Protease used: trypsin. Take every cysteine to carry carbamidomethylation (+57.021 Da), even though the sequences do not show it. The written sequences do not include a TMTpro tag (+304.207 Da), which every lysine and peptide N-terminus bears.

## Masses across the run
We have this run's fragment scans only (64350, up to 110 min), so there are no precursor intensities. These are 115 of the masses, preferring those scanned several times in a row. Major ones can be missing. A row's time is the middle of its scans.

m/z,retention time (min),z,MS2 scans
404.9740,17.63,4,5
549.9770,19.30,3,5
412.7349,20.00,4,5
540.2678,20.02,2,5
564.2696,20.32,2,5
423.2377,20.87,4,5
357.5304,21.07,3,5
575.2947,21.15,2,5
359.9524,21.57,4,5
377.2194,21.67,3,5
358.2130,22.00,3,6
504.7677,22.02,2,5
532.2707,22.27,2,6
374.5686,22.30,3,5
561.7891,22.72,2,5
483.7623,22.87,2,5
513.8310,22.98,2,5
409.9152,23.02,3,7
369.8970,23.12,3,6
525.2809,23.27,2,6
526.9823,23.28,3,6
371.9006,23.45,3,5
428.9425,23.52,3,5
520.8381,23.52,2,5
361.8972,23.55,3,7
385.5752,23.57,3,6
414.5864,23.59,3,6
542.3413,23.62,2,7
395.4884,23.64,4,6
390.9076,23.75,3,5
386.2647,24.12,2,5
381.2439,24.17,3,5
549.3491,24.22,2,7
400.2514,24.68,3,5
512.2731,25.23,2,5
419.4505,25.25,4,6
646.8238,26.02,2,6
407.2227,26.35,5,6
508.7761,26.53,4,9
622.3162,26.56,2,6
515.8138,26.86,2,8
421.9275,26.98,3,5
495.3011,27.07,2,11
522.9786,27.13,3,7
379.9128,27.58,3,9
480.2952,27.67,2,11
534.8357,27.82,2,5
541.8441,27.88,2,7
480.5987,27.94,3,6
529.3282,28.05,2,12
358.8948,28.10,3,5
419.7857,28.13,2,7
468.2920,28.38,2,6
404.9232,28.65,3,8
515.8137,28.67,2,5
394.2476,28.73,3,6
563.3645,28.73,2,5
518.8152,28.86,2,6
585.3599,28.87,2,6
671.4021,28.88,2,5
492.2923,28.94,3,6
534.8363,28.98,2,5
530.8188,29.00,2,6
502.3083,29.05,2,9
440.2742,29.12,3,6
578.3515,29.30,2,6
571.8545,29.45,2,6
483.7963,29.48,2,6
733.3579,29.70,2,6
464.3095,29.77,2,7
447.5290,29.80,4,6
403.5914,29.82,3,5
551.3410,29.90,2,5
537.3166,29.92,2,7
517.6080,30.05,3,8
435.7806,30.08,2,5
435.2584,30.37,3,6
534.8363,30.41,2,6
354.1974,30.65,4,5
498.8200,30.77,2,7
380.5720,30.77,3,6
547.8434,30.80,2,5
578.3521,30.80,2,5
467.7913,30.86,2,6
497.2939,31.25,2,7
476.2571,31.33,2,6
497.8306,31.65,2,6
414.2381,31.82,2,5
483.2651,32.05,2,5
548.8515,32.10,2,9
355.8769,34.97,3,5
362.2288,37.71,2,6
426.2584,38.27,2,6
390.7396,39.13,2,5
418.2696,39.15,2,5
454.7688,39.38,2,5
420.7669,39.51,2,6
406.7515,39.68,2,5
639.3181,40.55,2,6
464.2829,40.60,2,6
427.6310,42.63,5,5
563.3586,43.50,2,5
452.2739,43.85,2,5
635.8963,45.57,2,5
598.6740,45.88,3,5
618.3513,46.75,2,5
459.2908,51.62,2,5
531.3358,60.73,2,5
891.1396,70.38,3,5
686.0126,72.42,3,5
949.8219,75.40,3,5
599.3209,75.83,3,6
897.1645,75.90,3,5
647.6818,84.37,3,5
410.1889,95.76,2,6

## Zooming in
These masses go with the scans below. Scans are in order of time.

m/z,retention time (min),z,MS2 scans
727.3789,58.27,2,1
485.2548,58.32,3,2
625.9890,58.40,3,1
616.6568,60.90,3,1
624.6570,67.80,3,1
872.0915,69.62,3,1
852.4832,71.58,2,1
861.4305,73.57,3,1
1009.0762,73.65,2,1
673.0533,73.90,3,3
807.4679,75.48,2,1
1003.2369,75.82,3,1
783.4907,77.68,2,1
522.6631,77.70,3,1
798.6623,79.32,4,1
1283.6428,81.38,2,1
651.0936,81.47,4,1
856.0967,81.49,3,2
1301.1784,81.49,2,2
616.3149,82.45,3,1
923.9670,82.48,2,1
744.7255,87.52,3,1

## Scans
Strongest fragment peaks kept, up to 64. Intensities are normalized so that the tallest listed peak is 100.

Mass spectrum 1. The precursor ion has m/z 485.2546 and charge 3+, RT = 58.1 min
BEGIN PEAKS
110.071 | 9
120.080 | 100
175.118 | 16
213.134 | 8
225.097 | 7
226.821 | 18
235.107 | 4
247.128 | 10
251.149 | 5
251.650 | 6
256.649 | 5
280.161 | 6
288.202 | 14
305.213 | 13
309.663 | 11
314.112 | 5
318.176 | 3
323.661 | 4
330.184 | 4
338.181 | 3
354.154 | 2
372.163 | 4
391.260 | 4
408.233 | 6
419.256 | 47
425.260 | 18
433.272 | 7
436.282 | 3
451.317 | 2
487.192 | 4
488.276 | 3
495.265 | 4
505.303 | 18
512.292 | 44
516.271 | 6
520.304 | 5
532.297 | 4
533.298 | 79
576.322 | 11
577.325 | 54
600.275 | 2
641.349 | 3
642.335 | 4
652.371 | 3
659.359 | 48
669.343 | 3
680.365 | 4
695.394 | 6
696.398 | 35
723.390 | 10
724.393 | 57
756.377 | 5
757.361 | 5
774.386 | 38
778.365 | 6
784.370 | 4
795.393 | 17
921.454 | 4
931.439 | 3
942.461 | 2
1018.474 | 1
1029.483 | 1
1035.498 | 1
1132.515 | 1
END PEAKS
Interpreted peaks:
  110.07 immonium H
  120.08 immonium F
  175.12 y1
  213.13 y3^2
  225.10 int SH
  235.11 int FS
  251.15 int HL
  256.65 y4^2
  288.20 y2
  305.21 whole tag
  330.18 y5^2
  338.18 int SHL
  354.15 int FSH-18
  372.16 int FSH
  391.26 a1
  408.23 y3-17
  419.26 b1
  425.26 y3
  487.19 int DFSH
  495.27 y4-17
  505.30 a2
  512.29 y4
  516.27 b2-17
  533.30 b2
  641.35 y5-18
  642.34 y5-17
  652.37 a3
  659.36 y5
  680.37 b3
  756.38 y6-18
  757.36 y6-17
  774.39 y6
  778.37 b4-17
  795.39 b4
  921.45 y7
  942.46 b5
  1018.47 y8-17
  1029.48 b6
  1035.50 y8
Putative peptide: NNFDFSHLR (confidence 99%)

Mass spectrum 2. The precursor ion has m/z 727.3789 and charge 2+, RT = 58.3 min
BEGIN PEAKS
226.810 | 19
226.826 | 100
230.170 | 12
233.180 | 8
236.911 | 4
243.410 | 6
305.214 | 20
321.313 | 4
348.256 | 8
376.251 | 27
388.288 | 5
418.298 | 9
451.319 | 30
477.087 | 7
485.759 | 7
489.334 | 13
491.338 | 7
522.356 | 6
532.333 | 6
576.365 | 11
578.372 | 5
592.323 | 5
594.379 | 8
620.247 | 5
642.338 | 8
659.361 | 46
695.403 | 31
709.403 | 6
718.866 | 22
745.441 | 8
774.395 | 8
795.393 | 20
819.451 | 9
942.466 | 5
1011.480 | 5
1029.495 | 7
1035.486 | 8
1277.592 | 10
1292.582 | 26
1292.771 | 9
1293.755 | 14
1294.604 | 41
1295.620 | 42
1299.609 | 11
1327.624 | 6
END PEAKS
The same neutral mass as scan 1, at another charge and at about the same time. The peaks in common include scan 1's b4, b5, b6, y5, y6 and y8.
Interpreted peaks:
  305.21 whole tag
  642.34 y5-17
  659.36 y5
  718.87 precursor-17^2
  774.40 y6
  795.39 b4
  942.47 b5
  1011.48 b6-18
  1029.50 b6
  1035.49 y8
Putative peptide: NNFDFSHLR (confidence 99%)

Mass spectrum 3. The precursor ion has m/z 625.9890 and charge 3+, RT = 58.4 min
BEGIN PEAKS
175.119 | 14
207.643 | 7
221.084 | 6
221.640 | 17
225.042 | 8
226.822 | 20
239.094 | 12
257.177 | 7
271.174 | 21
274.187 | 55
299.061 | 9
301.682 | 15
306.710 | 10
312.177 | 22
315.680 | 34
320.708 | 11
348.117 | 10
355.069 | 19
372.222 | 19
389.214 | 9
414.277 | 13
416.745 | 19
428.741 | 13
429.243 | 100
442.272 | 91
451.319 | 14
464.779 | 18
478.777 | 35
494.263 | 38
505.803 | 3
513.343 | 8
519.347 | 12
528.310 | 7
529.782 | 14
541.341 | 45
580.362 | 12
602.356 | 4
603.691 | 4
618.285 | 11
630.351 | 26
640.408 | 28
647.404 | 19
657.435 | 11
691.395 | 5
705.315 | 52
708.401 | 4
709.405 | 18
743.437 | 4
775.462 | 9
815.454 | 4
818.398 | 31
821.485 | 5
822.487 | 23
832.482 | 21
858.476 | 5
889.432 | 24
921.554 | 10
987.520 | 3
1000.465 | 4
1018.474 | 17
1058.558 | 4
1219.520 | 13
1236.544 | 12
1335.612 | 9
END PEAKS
Interpreted peaks:
  175.12 y1
  221.64 b1^2
  271.17 b2^2
  274.19 y2
  320.71 b3^2
  348.12 int W(+31.99)E
  389.21 y3
  414.28 a1
  442.27 b1
  494.26 b5^2
  513.34 a2
  529.78 b6^2
  541.34 b2
  618.29 y5
  640.41 b3
  705.32 y6
  818.40 y7
  858.48 b4
  889.43 y8
  987.52 b5
  1000.47 y9-18
  1018.47 y9
  1058.56 b6
  1219.52 y10-17
  1236.54 y10
  1335.61 y11
Putative peptide: HVVW(+31.99)EALSNDDVR (confidence 90%)

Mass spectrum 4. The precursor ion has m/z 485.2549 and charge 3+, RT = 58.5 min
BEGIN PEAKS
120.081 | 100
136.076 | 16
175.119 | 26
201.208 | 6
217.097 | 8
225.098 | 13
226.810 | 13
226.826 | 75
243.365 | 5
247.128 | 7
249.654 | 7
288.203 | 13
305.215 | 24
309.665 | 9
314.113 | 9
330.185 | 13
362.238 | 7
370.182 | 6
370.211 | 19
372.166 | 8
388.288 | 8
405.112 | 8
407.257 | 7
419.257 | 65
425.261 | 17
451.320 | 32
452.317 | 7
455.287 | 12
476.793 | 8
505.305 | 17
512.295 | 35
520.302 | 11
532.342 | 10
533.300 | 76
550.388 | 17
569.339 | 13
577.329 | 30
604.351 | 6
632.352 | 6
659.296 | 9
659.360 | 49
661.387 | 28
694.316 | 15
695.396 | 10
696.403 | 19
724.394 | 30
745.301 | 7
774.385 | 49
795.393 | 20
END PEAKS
Same neutral mass as scan 2, in a different charge state and at about the same time. The peaks in common include scan 2's b4, y5 and y6.
Interpreted peaks:
  120.08 immonium F
  175.12 y1
  225.10 int SH
  288.20 y2
  305.22 whole tag
  330.19 y5^2
  372.17 int FSH
  419.26 b1
  425.26 y3
  505.31 a2
  512.30 y4
  533.30 b2
  659.36 y5
  774.39 y6
  795.39 b4
Putative peptide: NNFDFSHLR (confidence 99%)

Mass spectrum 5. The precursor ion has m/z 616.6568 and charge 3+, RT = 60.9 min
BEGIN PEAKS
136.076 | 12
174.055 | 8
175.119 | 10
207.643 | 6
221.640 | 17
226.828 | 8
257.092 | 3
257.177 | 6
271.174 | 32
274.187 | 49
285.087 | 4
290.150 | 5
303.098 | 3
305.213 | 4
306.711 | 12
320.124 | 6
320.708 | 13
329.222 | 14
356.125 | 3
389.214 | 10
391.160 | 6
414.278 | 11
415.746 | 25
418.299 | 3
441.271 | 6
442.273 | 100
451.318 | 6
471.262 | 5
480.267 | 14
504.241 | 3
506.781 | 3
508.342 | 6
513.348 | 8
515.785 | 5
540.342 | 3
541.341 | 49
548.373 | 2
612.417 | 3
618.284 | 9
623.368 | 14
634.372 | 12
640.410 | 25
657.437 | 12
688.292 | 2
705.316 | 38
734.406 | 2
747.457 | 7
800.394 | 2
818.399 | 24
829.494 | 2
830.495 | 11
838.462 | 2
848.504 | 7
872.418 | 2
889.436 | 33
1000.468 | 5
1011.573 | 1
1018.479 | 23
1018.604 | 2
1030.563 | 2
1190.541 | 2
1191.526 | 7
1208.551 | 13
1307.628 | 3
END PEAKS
Relative to scan 3, this peptide measures about 28.00 Da lighter. Recurring here: scan 3's y1, y2, y3, y5, y6, y7, y8 and y9. Moved by the same mass, divided by the ion's charge: that scan's b5^2 to 480.27, b6 to 1030.56, b6^2 to 515.79, y10 to 1208.55, y11 to 1307.63.
Interpreted peaks:
  175.12 y1
  221.64 b1^2
  271.17 b2^2
  274.19 y2
  290.15 int VW(+3.99)
  305.21 whole tag
  320.12 int W(+3.99)E
  320.71 b3^2
  389.21 y3
  391.16 int W(+3.99)EA
  414.28 a1
  415.75 b4^2
  442.27 b1
  471.26 b5-18^2
  480.27 b5^2
  504.24 y4
  506.78 b6-18^2
  513.35 a2
  515.79 b6^2
  541.34 b2
  612.42 a3
  618.28 y5
  640.41 b3
  688.29 y6-17
  705.32 y6
  800.39 y7-18
  818.40 y7
  872.42 y8-17
  889.44 y8
  1000.47 y9-18
  1018.48 y9
  1030.56 b6
  1190.54 y10-18
  1191.53 y10-17
  1208.55 y10
  1307.63 y11
Putative peptide: HVVW(+3.99)EALSNDDVR (confidence 90%)

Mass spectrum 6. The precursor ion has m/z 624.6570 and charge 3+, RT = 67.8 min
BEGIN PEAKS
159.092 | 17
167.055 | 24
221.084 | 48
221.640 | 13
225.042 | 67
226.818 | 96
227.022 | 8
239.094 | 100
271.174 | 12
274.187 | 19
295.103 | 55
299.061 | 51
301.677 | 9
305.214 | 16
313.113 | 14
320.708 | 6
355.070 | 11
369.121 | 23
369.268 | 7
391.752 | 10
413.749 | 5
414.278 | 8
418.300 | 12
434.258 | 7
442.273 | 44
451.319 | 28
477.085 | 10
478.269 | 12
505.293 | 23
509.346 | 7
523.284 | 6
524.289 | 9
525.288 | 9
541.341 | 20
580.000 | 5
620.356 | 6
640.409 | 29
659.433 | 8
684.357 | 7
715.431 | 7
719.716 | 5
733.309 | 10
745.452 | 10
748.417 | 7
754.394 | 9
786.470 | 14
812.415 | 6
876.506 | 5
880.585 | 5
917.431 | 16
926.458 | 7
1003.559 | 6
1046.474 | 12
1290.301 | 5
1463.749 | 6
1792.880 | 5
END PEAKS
Relative to scan 3, this peptide measures about 4.00 Da lighter. The peaks in common include scan 3's b1, b1^2, b2, b2^2, b3, b3^2 and y2.
Interpreted peaks:
  159.09 immonium W
  221.64 b1^2
  271.17 b2^2
  274.19 y2
  305.21 whole tag
  320.71 b3^2
  413.75 b4^2
  414.28 a1
  442.27 b1
  478.27 b5^2
  541.34 b2
  640.41 b3
  733.31 y6
  917.43 y8
  1046.47 y9
Putative peptide: HVVWEALS(+27.99)NDDVR (confidence 85%)

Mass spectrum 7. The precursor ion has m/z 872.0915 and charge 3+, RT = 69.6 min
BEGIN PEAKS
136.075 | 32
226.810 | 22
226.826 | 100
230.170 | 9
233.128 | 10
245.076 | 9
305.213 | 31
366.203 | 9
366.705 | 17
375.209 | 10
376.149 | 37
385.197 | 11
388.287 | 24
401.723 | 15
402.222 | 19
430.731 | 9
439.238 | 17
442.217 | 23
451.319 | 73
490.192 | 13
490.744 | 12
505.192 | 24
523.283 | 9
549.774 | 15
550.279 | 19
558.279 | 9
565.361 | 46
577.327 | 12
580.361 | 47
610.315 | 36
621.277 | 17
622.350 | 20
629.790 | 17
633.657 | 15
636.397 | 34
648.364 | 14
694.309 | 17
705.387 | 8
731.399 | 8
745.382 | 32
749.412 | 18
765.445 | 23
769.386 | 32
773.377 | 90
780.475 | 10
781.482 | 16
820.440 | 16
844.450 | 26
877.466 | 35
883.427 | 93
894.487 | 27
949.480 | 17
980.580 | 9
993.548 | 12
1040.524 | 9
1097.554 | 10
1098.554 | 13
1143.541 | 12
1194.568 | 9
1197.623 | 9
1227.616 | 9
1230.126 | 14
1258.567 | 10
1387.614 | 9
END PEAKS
Interpreted peaks:
  136.08 immonium Y
  305.21 whole tag
  376.15 int PYD
  451.32 y1
  490.19 int NPYD
  505.19 int PYDE
  523.28 b1
  565.36 y2
  622.35 b2
  636.40 y3
  705.39 b3-64
  765.45 y4
  769.39 b3
  883.43 b4
  894.49 y5
  993.55 y6
  1143.54 b6
  1194.57 b7-64
  1258.57 b7
  1387.61 b8
Putative peptide: W(+31.99)VM(+15.99)NPYDEYAVEEANK (confidence 90%)

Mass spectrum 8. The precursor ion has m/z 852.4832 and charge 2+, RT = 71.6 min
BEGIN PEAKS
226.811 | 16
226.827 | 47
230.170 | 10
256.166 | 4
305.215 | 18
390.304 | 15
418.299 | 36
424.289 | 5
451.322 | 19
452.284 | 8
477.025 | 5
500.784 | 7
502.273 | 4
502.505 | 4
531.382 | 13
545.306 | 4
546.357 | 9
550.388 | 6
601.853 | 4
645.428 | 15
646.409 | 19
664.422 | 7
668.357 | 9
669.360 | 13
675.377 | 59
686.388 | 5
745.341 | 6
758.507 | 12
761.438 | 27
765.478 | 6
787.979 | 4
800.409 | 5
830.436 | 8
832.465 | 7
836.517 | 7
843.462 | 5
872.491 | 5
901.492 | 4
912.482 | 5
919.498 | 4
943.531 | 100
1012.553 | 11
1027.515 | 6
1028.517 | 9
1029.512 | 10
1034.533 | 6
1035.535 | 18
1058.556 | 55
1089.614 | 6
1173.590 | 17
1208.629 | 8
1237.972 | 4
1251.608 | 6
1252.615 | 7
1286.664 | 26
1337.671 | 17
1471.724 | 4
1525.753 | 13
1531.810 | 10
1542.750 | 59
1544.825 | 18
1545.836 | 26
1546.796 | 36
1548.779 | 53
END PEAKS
Interpreted peaks:
  256.17 int AIA
  305.22 whole tag
  390.30 a1
  418.30 b1
  502.27 y5
  531.38 b2
  646.41 b3
  669.36 y7-17
  686.39 y7
  761.44 b4
  832.47 b5
  872.49 y9
  901.49 b6-18
  919.50 b6
  943.53 y10
  1058.56 y11
  1089.61 b8
  1173.59 y12
  1286.66 y13
Putative peptide: IIDN(+0.98)ASVAIAAANR (confidence 99%)

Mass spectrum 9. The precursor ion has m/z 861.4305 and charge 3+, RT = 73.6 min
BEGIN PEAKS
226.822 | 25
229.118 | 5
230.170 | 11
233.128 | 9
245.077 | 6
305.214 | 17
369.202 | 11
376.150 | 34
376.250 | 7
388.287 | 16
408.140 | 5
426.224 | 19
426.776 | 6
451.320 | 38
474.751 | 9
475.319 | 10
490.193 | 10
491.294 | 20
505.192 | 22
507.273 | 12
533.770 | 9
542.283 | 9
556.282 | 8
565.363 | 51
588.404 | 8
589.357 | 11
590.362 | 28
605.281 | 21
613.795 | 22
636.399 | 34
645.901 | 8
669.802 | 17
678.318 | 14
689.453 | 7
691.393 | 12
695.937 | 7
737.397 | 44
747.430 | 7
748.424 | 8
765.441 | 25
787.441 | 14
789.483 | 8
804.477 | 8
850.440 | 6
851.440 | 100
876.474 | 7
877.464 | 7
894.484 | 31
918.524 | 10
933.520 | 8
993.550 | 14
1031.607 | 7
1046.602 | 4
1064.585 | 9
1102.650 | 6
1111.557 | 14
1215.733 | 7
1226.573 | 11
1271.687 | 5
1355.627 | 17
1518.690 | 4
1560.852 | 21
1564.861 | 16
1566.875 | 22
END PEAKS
Compared with scan 7, this peptide measures about 31.98 Da lighter. Shared peaks include scan 7's y1, y2, y3, y4, y5 and y6. Moved by the same mass: scan 7's b1 to 491.29, b2 to 590.36, b3 to 737.40, b4 to 851.44, b6 to 1111.56.
Interpreted peaks:
  229.12 int VE
  245.08 int DE
  305.21 whole tag
  376.15 int PYD
  408.14 int YDE
  451.32 y1
  490.19 int NPYD
  491.29 b1
  505.19 int PYDE
  565.36 y2
  590.36 b2
  636.40 y3
  737.40 b3
  747.43 y4-18
  765.44 y4
  787.44 b4-64
  851.44 b4
  876.47 y5-18
  877.46 y5-17
  894.48 y5
  993.55 y6
  1064.59 y7
  1111.56 b6
  1226.57 b7
  1355.63 b8
  1518.69 b9
Putative peptide: WVM(+15.99)NPYDEYAVEEANK (confidence 99%)

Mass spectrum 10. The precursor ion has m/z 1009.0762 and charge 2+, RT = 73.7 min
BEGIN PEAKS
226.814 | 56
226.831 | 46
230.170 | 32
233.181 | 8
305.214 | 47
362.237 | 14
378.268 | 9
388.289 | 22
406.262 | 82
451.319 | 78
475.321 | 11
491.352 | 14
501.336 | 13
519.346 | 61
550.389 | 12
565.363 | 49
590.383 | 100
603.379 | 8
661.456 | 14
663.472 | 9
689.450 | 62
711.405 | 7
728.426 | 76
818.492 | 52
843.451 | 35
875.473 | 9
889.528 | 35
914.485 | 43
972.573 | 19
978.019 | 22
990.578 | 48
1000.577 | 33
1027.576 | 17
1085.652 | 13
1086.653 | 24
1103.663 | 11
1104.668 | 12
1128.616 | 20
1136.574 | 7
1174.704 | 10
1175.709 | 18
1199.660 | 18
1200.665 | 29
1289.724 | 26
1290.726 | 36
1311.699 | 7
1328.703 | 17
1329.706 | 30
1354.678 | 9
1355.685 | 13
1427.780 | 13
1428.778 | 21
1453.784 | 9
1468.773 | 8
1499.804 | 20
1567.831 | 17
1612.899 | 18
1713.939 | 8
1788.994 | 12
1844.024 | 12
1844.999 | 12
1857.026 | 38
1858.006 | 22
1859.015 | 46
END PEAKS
Interpreted peaks:
  305.21 whole tag
  378.27 a1
  406.26 b1
  451.32 y1
  491.35 a2
  501.34 b2-18
  519.35 b2
  565.36 y2
  590.38 b3
  661.46 a4
  689.45 b4
  711.41 y3-17
  728.43 y3
  818.49 b5
  843.45 y4
  889.53 b6
  914.49 y5
  972.57 b7-18
  990.58 b7
  1027.58 y6
  1085.65 b8-18
  1103.66 b8
  1104.67 b8 isotope
  1128.62 y7
  1174.70 b9
  1199.66 y8
  1289.72 b10
  1290.73 b10 isotope
  1328.70 y9
  1427.78 y10
  1428.78 y10 isotope
Putative peptide: TIAVEATLADYNK (confidence 99%)

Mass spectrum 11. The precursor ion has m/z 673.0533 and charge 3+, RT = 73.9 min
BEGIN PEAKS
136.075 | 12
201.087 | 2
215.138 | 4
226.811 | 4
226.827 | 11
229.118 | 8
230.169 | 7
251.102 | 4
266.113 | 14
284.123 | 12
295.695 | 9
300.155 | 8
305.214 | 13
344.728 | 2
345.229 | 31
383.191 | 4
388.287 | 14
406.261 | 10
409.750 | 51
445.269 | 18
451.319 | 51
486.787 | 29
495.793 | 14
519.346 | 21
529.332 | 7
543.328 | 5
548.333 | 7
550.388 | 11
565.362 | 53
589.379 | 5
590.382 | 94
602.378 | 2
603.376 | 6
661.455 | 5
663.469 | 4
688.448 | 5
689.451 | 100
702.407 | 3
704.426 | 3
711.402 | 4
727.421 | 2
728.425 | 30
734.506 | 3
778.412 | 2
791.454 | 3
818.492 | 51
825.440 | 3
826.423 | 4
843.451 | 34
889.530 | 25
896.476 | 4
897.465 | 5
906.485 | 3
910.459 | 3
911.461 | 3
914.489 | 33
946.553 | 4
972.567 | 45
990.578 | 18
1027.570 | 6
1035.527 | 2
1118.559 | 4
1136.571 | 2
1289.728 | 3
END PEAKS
The same neutral mass as scan 10, in a different charge state and at about the same time. Recurring here: that scan's b7, b10, y1, y2, y3, y4, y5 and y6.
Interpreted peaks:
  136.08 immonium Y
  201.09 int EA
  215.14 int TL
  229.12 int VE
  300.16 int AVE
  305.21 whole tag
  406.26 b1
  451.32 y1
  519.35 b2
  548.33 y2-17
  565.36 y2
  590.38 b3
  661.46 a4
  689.45 b4
  711.40 y3-17
  728.43 y3
  818.49 b5
  825.44 y4-18
  826.42 y4-17
  843.45 y4
  889.53 b6
  896.48 y5-18
  897.47 y5-17
  914.49 y5
  972.57 b7-18
  990.58 b7
  1027.57 y6
  1289.73 b10
Putative peptide: TIAVEATLADYNK (confidence 99%)
Probable second peptide in the scan: GLQTSDETFAIVK, charge 3, m/z 673.05; its peaks: y2 550.39, b3 603.38, y3 663.47, b4 704.43, y4 734.51, b5 791.45, b6 906.49, b7 1035.53, b8 1136.57

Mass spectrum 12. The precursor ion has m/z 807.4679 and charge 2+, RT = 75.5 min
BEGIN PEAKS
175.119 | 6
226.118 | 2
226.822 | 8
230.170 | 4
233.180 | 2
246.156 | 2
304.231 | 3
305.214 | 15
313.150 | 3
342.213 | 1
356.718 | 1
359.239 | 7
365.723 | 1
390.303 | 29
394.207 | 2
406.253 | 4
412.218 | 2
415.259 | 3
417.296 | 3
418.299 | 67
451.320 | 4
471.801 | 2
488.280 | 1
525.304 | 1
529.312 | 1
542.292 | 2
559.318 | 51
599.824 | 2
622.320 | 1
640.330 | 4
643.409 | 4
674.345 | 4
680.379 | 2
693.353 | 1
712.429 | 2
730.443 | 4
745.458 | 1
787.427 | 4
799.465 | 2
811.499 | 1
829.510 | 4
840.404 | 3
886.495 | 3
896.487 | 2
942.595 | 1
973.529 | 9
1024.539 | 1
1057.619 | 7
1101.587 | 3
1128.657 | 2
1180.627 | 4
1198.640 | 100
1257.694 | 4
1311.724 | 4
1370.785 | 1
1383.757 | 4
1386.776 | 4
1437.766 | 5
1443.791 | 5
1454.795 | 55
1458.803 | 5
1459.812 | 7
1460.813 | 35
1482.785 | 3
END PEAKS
Interpreted peaks: no assignments
Putative peptide: not identified

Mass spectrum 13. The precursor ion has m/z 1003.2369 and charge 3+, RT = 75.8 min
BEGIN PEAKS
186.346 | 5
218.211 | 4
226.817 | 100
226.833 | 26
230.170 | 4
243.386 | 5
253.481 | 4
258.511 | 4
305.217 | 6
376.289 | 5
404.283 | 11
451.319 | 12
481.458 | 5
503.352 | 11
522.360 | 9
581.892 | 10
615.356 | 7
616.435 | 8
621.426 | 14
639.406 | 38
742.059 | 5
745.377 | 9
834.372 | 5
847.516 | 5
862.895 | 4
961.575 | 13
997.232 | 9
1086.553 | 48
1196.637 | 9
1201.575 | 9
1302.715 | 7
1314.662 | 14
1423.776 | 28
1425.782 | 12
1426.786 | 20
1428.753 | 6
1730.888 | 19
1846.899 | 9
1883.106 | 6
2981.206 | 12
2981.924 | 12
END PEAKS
Interpreted peaks:
  376.29 a1
  404.28 b1
  503.35 b2
  581.89 b5^2
  615.36 y6
  616.44 b3
  639.41 b6^2
  847.52 b10^2
  961.58 b12^2
  997.23 precursor-18^3
  1086.55 y11
  1196.64 y20^2
  1201.58 y12
  1302.72 y22^2
  1314.66 y13
  1730.89 y17
Putative peptide: VVINKDTTTIIDGVGEEAAIQGR (confidence 90%)

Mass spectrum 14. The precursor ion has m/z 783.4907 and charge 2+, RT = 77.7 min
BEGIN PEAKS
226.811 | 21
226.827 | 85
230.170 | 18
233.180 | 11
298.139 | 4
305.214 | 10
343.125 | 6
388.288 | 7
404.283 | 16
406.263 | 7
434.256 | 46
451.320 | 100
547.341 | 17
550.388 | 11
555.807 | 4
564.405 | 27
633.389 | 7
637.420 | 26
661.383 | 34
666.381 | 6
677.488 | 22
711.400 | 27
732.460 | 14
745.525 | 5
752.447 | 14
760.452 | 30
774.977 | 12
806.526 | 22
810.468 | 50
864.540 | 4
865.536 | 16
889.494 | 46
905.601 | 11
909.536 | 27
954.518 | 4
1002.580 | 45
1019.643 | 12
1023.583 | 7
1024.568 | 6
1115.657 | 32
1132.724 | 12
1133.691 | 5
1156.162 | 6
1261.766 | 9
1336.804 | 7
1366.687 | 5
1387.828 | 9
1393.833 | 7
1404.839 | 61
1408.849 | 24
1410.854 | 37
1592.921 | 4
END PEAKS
Interpreted peaks:
  305.21 whole tag
  406.26 a1
  434.26 b1
  451.32 y1
  547.34 b2
  564.41 y2
  633.39 a3
  661.38 b3
  677.49 y3
  732.46 a4
  760.45 b4
  774.98 precursor-17^2
  806.53 y4
  889.49 b5
  905.60 y5
  1002.58 b6
  1019.64 y6
  1115.66 b7
  1132.72 y7
Putative peptide: ELNVELLK (confidence 99%)

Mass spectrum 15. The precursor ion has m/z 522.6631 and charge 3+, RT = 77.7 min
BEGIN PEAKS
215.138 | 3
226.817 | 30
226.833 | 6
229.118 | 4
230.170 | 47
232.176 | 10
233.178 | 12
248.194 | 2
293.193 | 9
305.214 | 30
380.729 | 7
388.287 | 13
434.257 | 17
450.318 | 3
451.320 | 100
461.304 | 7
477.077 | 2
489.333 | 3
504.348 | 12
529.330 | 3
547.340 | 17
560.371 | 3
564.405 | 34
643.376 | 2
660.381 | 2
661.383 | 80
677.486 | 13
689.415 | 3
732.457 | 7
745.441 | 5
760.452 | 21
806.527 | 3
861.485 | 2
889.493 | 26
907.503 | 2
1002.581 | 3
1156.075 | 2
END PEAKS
The same neutral mass as scan 14, at another charge and at about the same time. The peaks in common include that scan's b3, b4, b5, b6, y1, y2, y3 and y4.
Interpreted peaks:
  229.12 int VE
  305.21 whole tag
  434.26 b1
  451.32 y1
  529.33 b2-18
  547.34 b2
  564.41 y2
  643.38 b3-18
  661.38 b3
  677.49 y3
  732.46 a4
  760.45 b4
  806.53 y4
  889.49 b5
  1002.58 b6
Putative peptide: ELNVELLK (confidence 99%)

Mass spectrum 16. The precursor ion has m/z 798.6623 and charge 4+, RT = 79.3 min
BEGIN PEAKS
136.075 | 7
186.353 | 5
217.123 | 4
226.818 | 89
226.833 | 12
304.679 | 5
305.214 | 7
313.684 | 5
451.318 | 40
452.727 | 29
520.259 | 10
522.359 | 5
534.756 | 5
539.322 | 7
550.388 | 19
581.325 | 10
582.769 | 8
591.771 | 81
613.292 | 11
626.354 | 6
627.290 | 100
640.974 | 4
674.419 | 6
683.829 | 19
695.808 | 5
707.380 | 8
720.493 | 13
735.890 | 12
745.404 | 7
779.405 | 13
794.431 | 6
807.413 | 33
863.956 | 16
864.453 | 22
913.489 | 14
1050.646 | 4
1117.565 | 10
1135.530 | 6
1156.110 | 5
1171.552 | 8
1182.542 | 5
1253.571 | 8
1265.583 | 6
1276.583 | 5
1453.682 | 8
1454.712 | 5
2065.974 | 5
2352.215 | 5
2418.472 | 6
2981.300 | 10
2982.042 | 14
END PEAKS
Interpreted peaks: no assignments
Putative peptide: no reliable match

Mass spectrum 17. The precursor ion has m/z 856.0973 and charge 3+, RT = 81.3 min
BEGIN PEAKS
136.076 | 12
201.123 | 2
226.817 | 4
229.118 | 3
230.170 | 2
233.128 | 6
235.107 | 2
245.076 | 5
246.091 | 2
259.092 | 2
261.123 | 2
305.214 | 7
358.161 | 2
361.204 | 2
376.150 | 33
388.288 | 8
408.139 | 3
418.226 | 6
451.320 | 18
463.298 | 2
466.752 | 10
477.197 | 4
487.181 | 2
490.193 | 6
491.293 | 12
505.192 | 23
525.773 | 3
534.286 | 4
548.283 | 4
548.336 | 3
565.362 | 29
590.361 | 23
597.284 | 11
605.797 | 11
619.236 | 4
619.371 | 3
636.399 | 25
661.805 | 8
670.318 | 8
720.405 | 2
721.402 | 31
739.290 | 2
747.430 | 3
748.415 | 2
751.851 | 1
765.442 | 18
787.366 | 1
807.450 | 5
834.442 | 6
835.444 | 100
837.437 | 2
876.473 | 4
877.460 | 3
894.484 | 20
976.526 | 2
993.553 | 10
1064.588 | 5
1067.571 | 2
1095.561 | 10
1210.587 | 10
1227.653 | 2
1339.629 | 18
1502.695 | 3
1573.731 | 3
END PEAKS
Against scan 9, this peptide measures about 16.00 Da lighter. Shared peaks include that scan's b2, y1, y2, y3, y4, y5, y6 and y7. Shifted by that mass: that scan's b3 to 721.40, b4 to 835.44, b6 to 1095.56, b7 to 1210.59, b8 to 1339.63.
Interpreted peaks:
  136.08 immonium Y
  201.12 int VE-28
  229.12 int VE
  233.13 int PY-28
  235.11 int YA
  245.08 int DE
  246.09 int MN
  259.09 int EE
  261.12 int PY
  305.21 whole tag
  358.16 int VEE
  376.15 int PYD
  408.14 int YDE
  451.32 y1
  463.30 a1
  490.19 int NPYD
  491.29 b1
  505.19 int PYDE
  548.34 y2-17
  565.36 y2
  590.36 b2
  619.37 y3-17
  636.40 y3
  721.40 b3
  739.29 int PYDEYA
  747.43 y4-18
  748.42 y4-17
  765.44 y4
  807.45 a4
  835.44 b4
  876.47 y5-18
  877.46 y5-17
  894.48 y5
  976.53 y6-17
  993.55 y6
  1064.59 y7
  1067.57 a6
  1095.56 b6
  1210.59 b7
  1227.65 y8
  1339.63 b8
  1502.70 b9
  1573.73 b10
Putative peptide: WVMNPYDEYAVEEANK (confidence 99%)

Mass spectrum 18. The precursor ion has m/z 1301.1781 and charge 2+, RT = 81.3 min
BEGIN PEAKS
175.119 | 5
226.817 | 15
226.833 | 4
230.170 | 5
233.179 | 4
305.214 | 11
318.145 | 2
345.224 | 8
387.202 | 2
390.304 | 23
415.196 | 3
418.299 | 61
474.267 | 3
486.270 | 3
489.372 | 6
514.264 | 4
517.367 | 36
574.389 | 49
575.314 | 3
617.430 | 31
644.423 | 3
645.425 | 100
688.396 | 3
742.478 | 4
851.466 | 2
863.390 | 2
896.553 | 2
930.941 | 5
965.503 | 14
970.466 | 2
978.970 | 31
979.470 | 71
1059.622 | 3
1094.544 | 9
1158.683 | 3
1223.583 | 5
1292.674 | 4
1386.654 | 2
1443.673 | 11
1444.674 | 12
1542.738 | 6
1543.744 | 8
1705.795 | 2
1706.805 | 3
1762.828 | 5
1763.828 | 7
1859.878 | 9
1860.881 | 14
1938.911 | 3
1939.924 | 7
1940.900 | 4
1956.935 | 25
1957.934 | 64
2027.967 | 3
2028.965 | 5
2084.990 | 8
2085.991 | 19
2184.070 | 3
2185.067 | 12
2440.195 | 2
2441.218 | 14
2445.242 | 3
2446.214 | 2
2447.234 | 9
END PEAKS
Interpreted peaks:
  175.12 y1
  305.21 whole tag
  318.15 int PGY
  345.22 y3
  390.30 a1
  415.20 int PPGY
  418.30 b1
  474.27 y4
  489.37 a2
  514.26 int PPGYV
  517.37 b2
  574.39 b3
  575.31 y5
  617.43 a4
  645.43 b4
  688.40 y6
  742.48 b5
  851.47 y7
  896.55 b7
  965.50 y9
  978.97 y18^2
  979.47 y18^2 isotope
  1059.62 b8
  1094.54 y10
  1158.68 b9
  1223.58 y11
  1292.67 precursor-17^2
  1386.65 y12
  1443.67 y13
  1444.67 y13 isotope
  1542.74 y14
  1543.74 y14 isotope
  1705.80 y15
  1706.81 y15 isotope
  1762.83 y16
  1763.83 y16 isotope
  1859.88 y17
  1860.88 y17 isotope
  1938.91 y18-18
  1956.94 y18
  2027.97 y19
  2028.97 y19 isotope
  2084.99 y20
  2085.99 y20 isotope
  2184.07 y21
Putative peptide: LVGAPPGYVGYEEGGYLTEAVR (confidence 99%)

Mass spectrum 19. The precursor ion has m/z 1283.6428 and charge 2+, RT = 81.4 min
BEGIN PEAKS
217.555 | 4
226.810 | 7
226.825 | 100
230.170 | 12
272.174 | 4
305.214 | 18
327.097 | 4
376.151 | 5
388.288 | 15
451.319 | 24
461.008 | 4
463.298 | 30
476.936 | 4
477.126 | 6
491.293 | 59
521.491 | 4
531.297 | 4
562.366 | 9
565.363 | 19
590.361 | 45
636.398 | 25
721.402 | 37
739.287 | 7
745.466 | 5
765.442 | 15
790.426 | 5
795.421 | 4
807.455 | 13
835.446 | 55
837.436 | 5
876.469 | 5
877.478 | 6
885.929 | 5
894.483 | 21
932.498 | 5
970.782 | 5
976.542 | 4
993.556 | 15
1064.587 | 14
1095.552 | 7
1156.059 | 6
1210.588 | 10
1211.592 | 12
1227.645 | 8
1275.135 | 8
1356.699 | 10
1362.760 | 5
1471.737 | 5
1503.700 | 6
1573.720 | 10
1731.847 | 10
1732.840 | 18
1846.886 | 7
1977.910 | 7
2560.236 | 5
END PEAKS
Same neutral mass as scan 17, at another charge and at about the same time. Recurring here: scan 17's y1, y2, y3, y4, y5, y6, y7 and y8.
Interpreted peaks:
  305.21 whole tag
  376.15 int PYD
  451.32 y1
  463.30 a1
  491.29 b1
  562.37 a2
  565.36 y2
  590.36 b2
  636.40 y3
  721.40 b3
  765.44 y4
  807.46 a4
  835.45 b4
  876.47 y5-18
  877.48 y5-18 isotope
  894.48 y5
  932.50 b5
  993.56 y6
  1064.59 y7
  1095.55 b6
  1210.59 b7
  1211.59 b7 isotope
  1227.65 y8
  1275.14 precursor-17^2
  1356.70 y9
  1471.74 y10
  1573.72 b10
  1731.85 y12
  1732.84 y12 isotope
Putative peptide: WVMNPYDEYAVEEANK (confidence 99%)

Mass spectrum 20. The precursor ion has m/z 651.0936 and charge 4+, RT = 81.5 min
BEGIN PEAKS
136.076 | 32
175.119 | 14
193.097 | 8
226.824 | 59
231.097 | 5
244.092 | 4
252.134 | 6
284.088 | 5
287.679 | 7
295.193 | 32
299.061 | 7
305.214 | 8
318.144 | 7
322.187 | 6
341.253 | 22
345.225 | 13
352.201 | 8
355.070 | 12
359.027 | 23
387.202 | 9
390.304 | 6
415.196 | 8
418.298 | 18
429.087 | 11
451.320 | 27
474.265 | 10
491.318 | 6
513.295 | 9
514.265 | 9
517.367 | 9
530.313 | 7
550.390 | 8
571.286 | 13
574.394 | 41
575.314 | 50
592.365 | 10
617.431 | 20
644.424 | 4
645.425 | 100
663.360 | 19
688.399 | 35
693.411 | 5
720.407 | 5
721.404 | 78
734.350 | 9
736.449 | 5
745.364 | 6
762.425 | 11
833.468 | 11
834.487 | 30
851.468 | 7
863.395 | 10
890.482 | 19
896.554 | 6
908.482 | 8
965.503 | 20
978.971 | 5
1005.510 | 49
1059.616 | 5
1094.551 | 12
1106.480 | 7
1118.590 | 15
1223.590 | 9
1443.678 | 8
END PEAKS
The same neutral mass as scan 18, in a different charge state and at about the same time. Shared peaks include that scan's y5, y6, y7, y9, y10, y11, y13 and y18^2.
Interpreted peaks:
  136.08 immonium Y
  175.12 y1
  231.10 int TE
  244.09 int EGG
  252.13 int PPG
  305.21 whole tag
  318.14 int PGY
  345.23 y3
  390.30 a1
  415.20 int PPGY
  418.30 b1
  474.27 y4
  514.27 int PPGYV
  517.37 b2
  571.29 int PPGYVG
  574.39 b3
  575.31 y5
  617.43 a4
  645.43 b4
  688.40 y6
  851.47 y7
  896.55 b7
  908.48 y8
  965.50 y9
  978.97 y18^2
  1059.62 b8
  1094.55 y10
  1223.59 y11
  1443.68 y13
Putative peptide: LVGAPPGYVGYEEGGYLTEAVR (confidence 99%)

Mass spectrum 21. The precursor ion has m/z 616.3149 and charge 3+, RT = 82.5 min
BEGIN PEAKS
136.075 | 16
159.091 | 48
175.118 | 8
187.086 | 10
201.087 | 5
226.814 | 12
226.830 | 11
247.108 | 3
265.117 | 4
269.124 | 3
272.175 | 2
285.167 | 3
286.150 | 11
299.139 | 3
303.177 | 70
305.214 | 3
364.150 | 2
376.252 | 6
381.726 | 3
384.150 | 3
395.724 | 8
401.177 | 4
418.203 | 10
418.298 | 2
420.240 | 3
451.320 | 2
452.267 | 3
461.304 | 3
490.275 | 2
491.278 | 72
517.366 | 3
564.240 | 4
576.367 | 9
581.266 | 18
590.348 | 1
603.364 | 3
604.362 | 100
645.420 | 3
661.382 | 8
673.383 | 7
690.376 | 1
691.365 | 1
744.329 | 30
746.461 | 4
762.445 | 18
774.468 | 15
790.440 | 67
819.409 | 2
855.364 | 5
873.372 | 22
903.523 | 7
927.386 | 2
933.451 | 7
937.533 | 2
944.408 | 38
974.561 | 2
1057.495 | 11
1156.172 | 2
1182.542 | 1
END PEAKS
Interpreted peaks:
  136.08 immonium Y
  159.09 immonium W
  175.12 y1
  201.09 int AE
  285.17 y2-18
  286.15 y2-17
  303.18 y2
  305.21 whole tag
  364.15 int AEY
  376.25 b1
  401.18 y3-17
  418.20 y3
  491.28 b2
  564.24 y4-17
  576.37 a3
  581.27 y4
  604.36 b3
  744.33 y5
  762.45 a4
  790.44 b4
  855.36 y6-18
  873.37 y6
  903.52 b5
  927.39 y7-17
  944.41 y7
  974.56 b6
  1057.50 y8
Putative peptide: ADLWLAEYYDQR (confidence 99%)

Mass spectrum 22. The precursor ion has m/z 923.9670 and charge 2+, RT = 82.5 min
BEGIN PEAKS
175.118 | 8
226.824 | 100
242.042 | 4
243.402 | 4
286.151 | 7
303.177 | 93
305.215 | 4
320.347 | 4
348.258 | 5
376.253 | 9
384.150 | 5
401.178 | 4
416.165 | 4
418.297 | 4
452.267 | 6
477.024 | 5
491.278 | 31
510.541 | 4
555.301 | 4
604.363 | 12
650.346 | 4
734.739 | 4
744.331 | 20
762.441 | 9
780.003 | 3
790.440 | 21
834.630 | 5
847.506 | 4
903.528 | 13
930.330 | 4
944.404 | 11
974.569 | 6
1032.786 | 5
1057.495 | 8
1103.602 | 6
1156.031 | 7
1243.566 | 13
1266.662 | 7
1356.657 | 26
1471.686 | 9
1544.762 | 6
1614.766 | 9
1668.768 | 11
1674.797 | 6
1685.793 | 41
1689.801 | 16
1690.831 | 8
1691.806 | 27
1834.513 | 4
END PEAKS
The same neutral mass as scan 21, at another charge and at about the same time. The peaks in common include that scan's b4, b5, b6, y1, y2, y5, y7 and y8.
Interpreted peaks:
  175.12 y1
  286.15 y2-17
  303.18 y2
  305.22 whole tag
  348.26 a1
  376.25 b1
  401.18 y3-17
  491.28 b2
  604.36 b3
  744.33 y5
  790.44 b4
  903.53 b5
  944.40 y7
  974.57 b6
  1057.50 y8
  1103.60 b7
  1243.57 y9
  1266.66 b8
  1356.66 y10
  1471.69 y11
  1544.76 b10
Putative peptide: ADLWLAEYYDQR (confidence 99%)

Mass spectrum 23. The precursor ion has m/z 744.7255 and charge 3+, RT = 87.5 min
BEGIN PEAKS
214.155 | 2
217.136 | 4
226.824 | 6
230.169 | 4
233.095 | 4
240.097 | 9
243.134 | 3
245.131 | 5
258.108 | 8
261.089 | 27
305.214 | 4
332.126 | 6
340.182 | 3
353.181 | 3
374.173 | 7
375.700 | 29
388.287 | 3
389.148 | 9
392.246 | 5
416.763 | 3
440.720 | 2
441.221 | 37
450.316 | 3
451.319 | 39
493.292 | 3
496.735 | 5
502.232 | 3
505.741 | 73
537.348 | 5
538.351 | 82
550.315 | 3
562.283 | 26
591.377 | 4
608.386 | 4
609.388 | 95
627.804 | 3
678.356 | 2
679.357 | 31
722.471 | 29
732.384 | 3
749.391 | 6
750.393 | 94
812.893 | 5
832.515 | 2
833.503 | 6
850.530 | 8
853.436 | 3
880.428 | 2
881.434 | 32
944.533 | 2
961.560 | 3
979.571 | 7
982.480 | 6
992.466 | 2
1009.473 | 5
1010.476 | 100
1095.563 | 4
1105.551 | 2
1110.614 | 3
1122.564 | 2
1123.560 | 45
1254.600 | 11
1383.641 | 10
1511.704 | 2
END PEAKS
Interpreted peaks: no assignments
Putative peptide: unassigned

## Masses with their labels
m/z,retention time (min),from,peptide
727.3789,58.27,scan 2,NNFDFSHLR
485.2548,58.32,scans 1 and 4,NNFDFSHLR
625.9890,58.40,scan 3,HVVW(+31.99)EALSNDDVR
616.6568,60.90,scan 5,HVVW(+3.99)EALSNDDVR
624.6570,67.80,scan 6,HVVWEALS(+27.99)NDDVR
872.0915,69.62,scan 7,W(+31.99)VM(+15.99)NPYDEYAVEEANK
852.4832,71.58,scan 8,IIDN(+0.98)ASVAIAAANR
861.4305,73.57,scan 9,WVM(+15.99)NPYDEYAVEEANK
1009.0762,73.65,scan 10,TIAVEATLADYNK
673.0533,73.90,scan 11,TIAVEATLADYNK
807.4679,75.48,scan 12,no label
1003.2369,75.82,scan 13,VVINKDTTTIIDGVGEEAAIQGR
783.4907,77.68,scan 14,ELNVELLK
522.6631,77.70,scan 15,ELNVELLK
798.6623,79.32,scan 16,no label
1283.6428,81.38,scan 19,WVMNPYDEYAVEEANK
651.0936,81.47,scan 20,LVGAPPGYVGYEEGGYLTEAVR
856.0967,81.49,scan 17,WVMNPYDEYAVEEANK
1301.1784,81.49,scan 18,LVGAPPGYVGYEEGGYLTEAVR
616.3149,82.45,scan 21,ADLWLAEYYDQR
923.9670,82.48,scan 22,ADLWLAEYYDQR
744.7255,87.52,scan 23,no label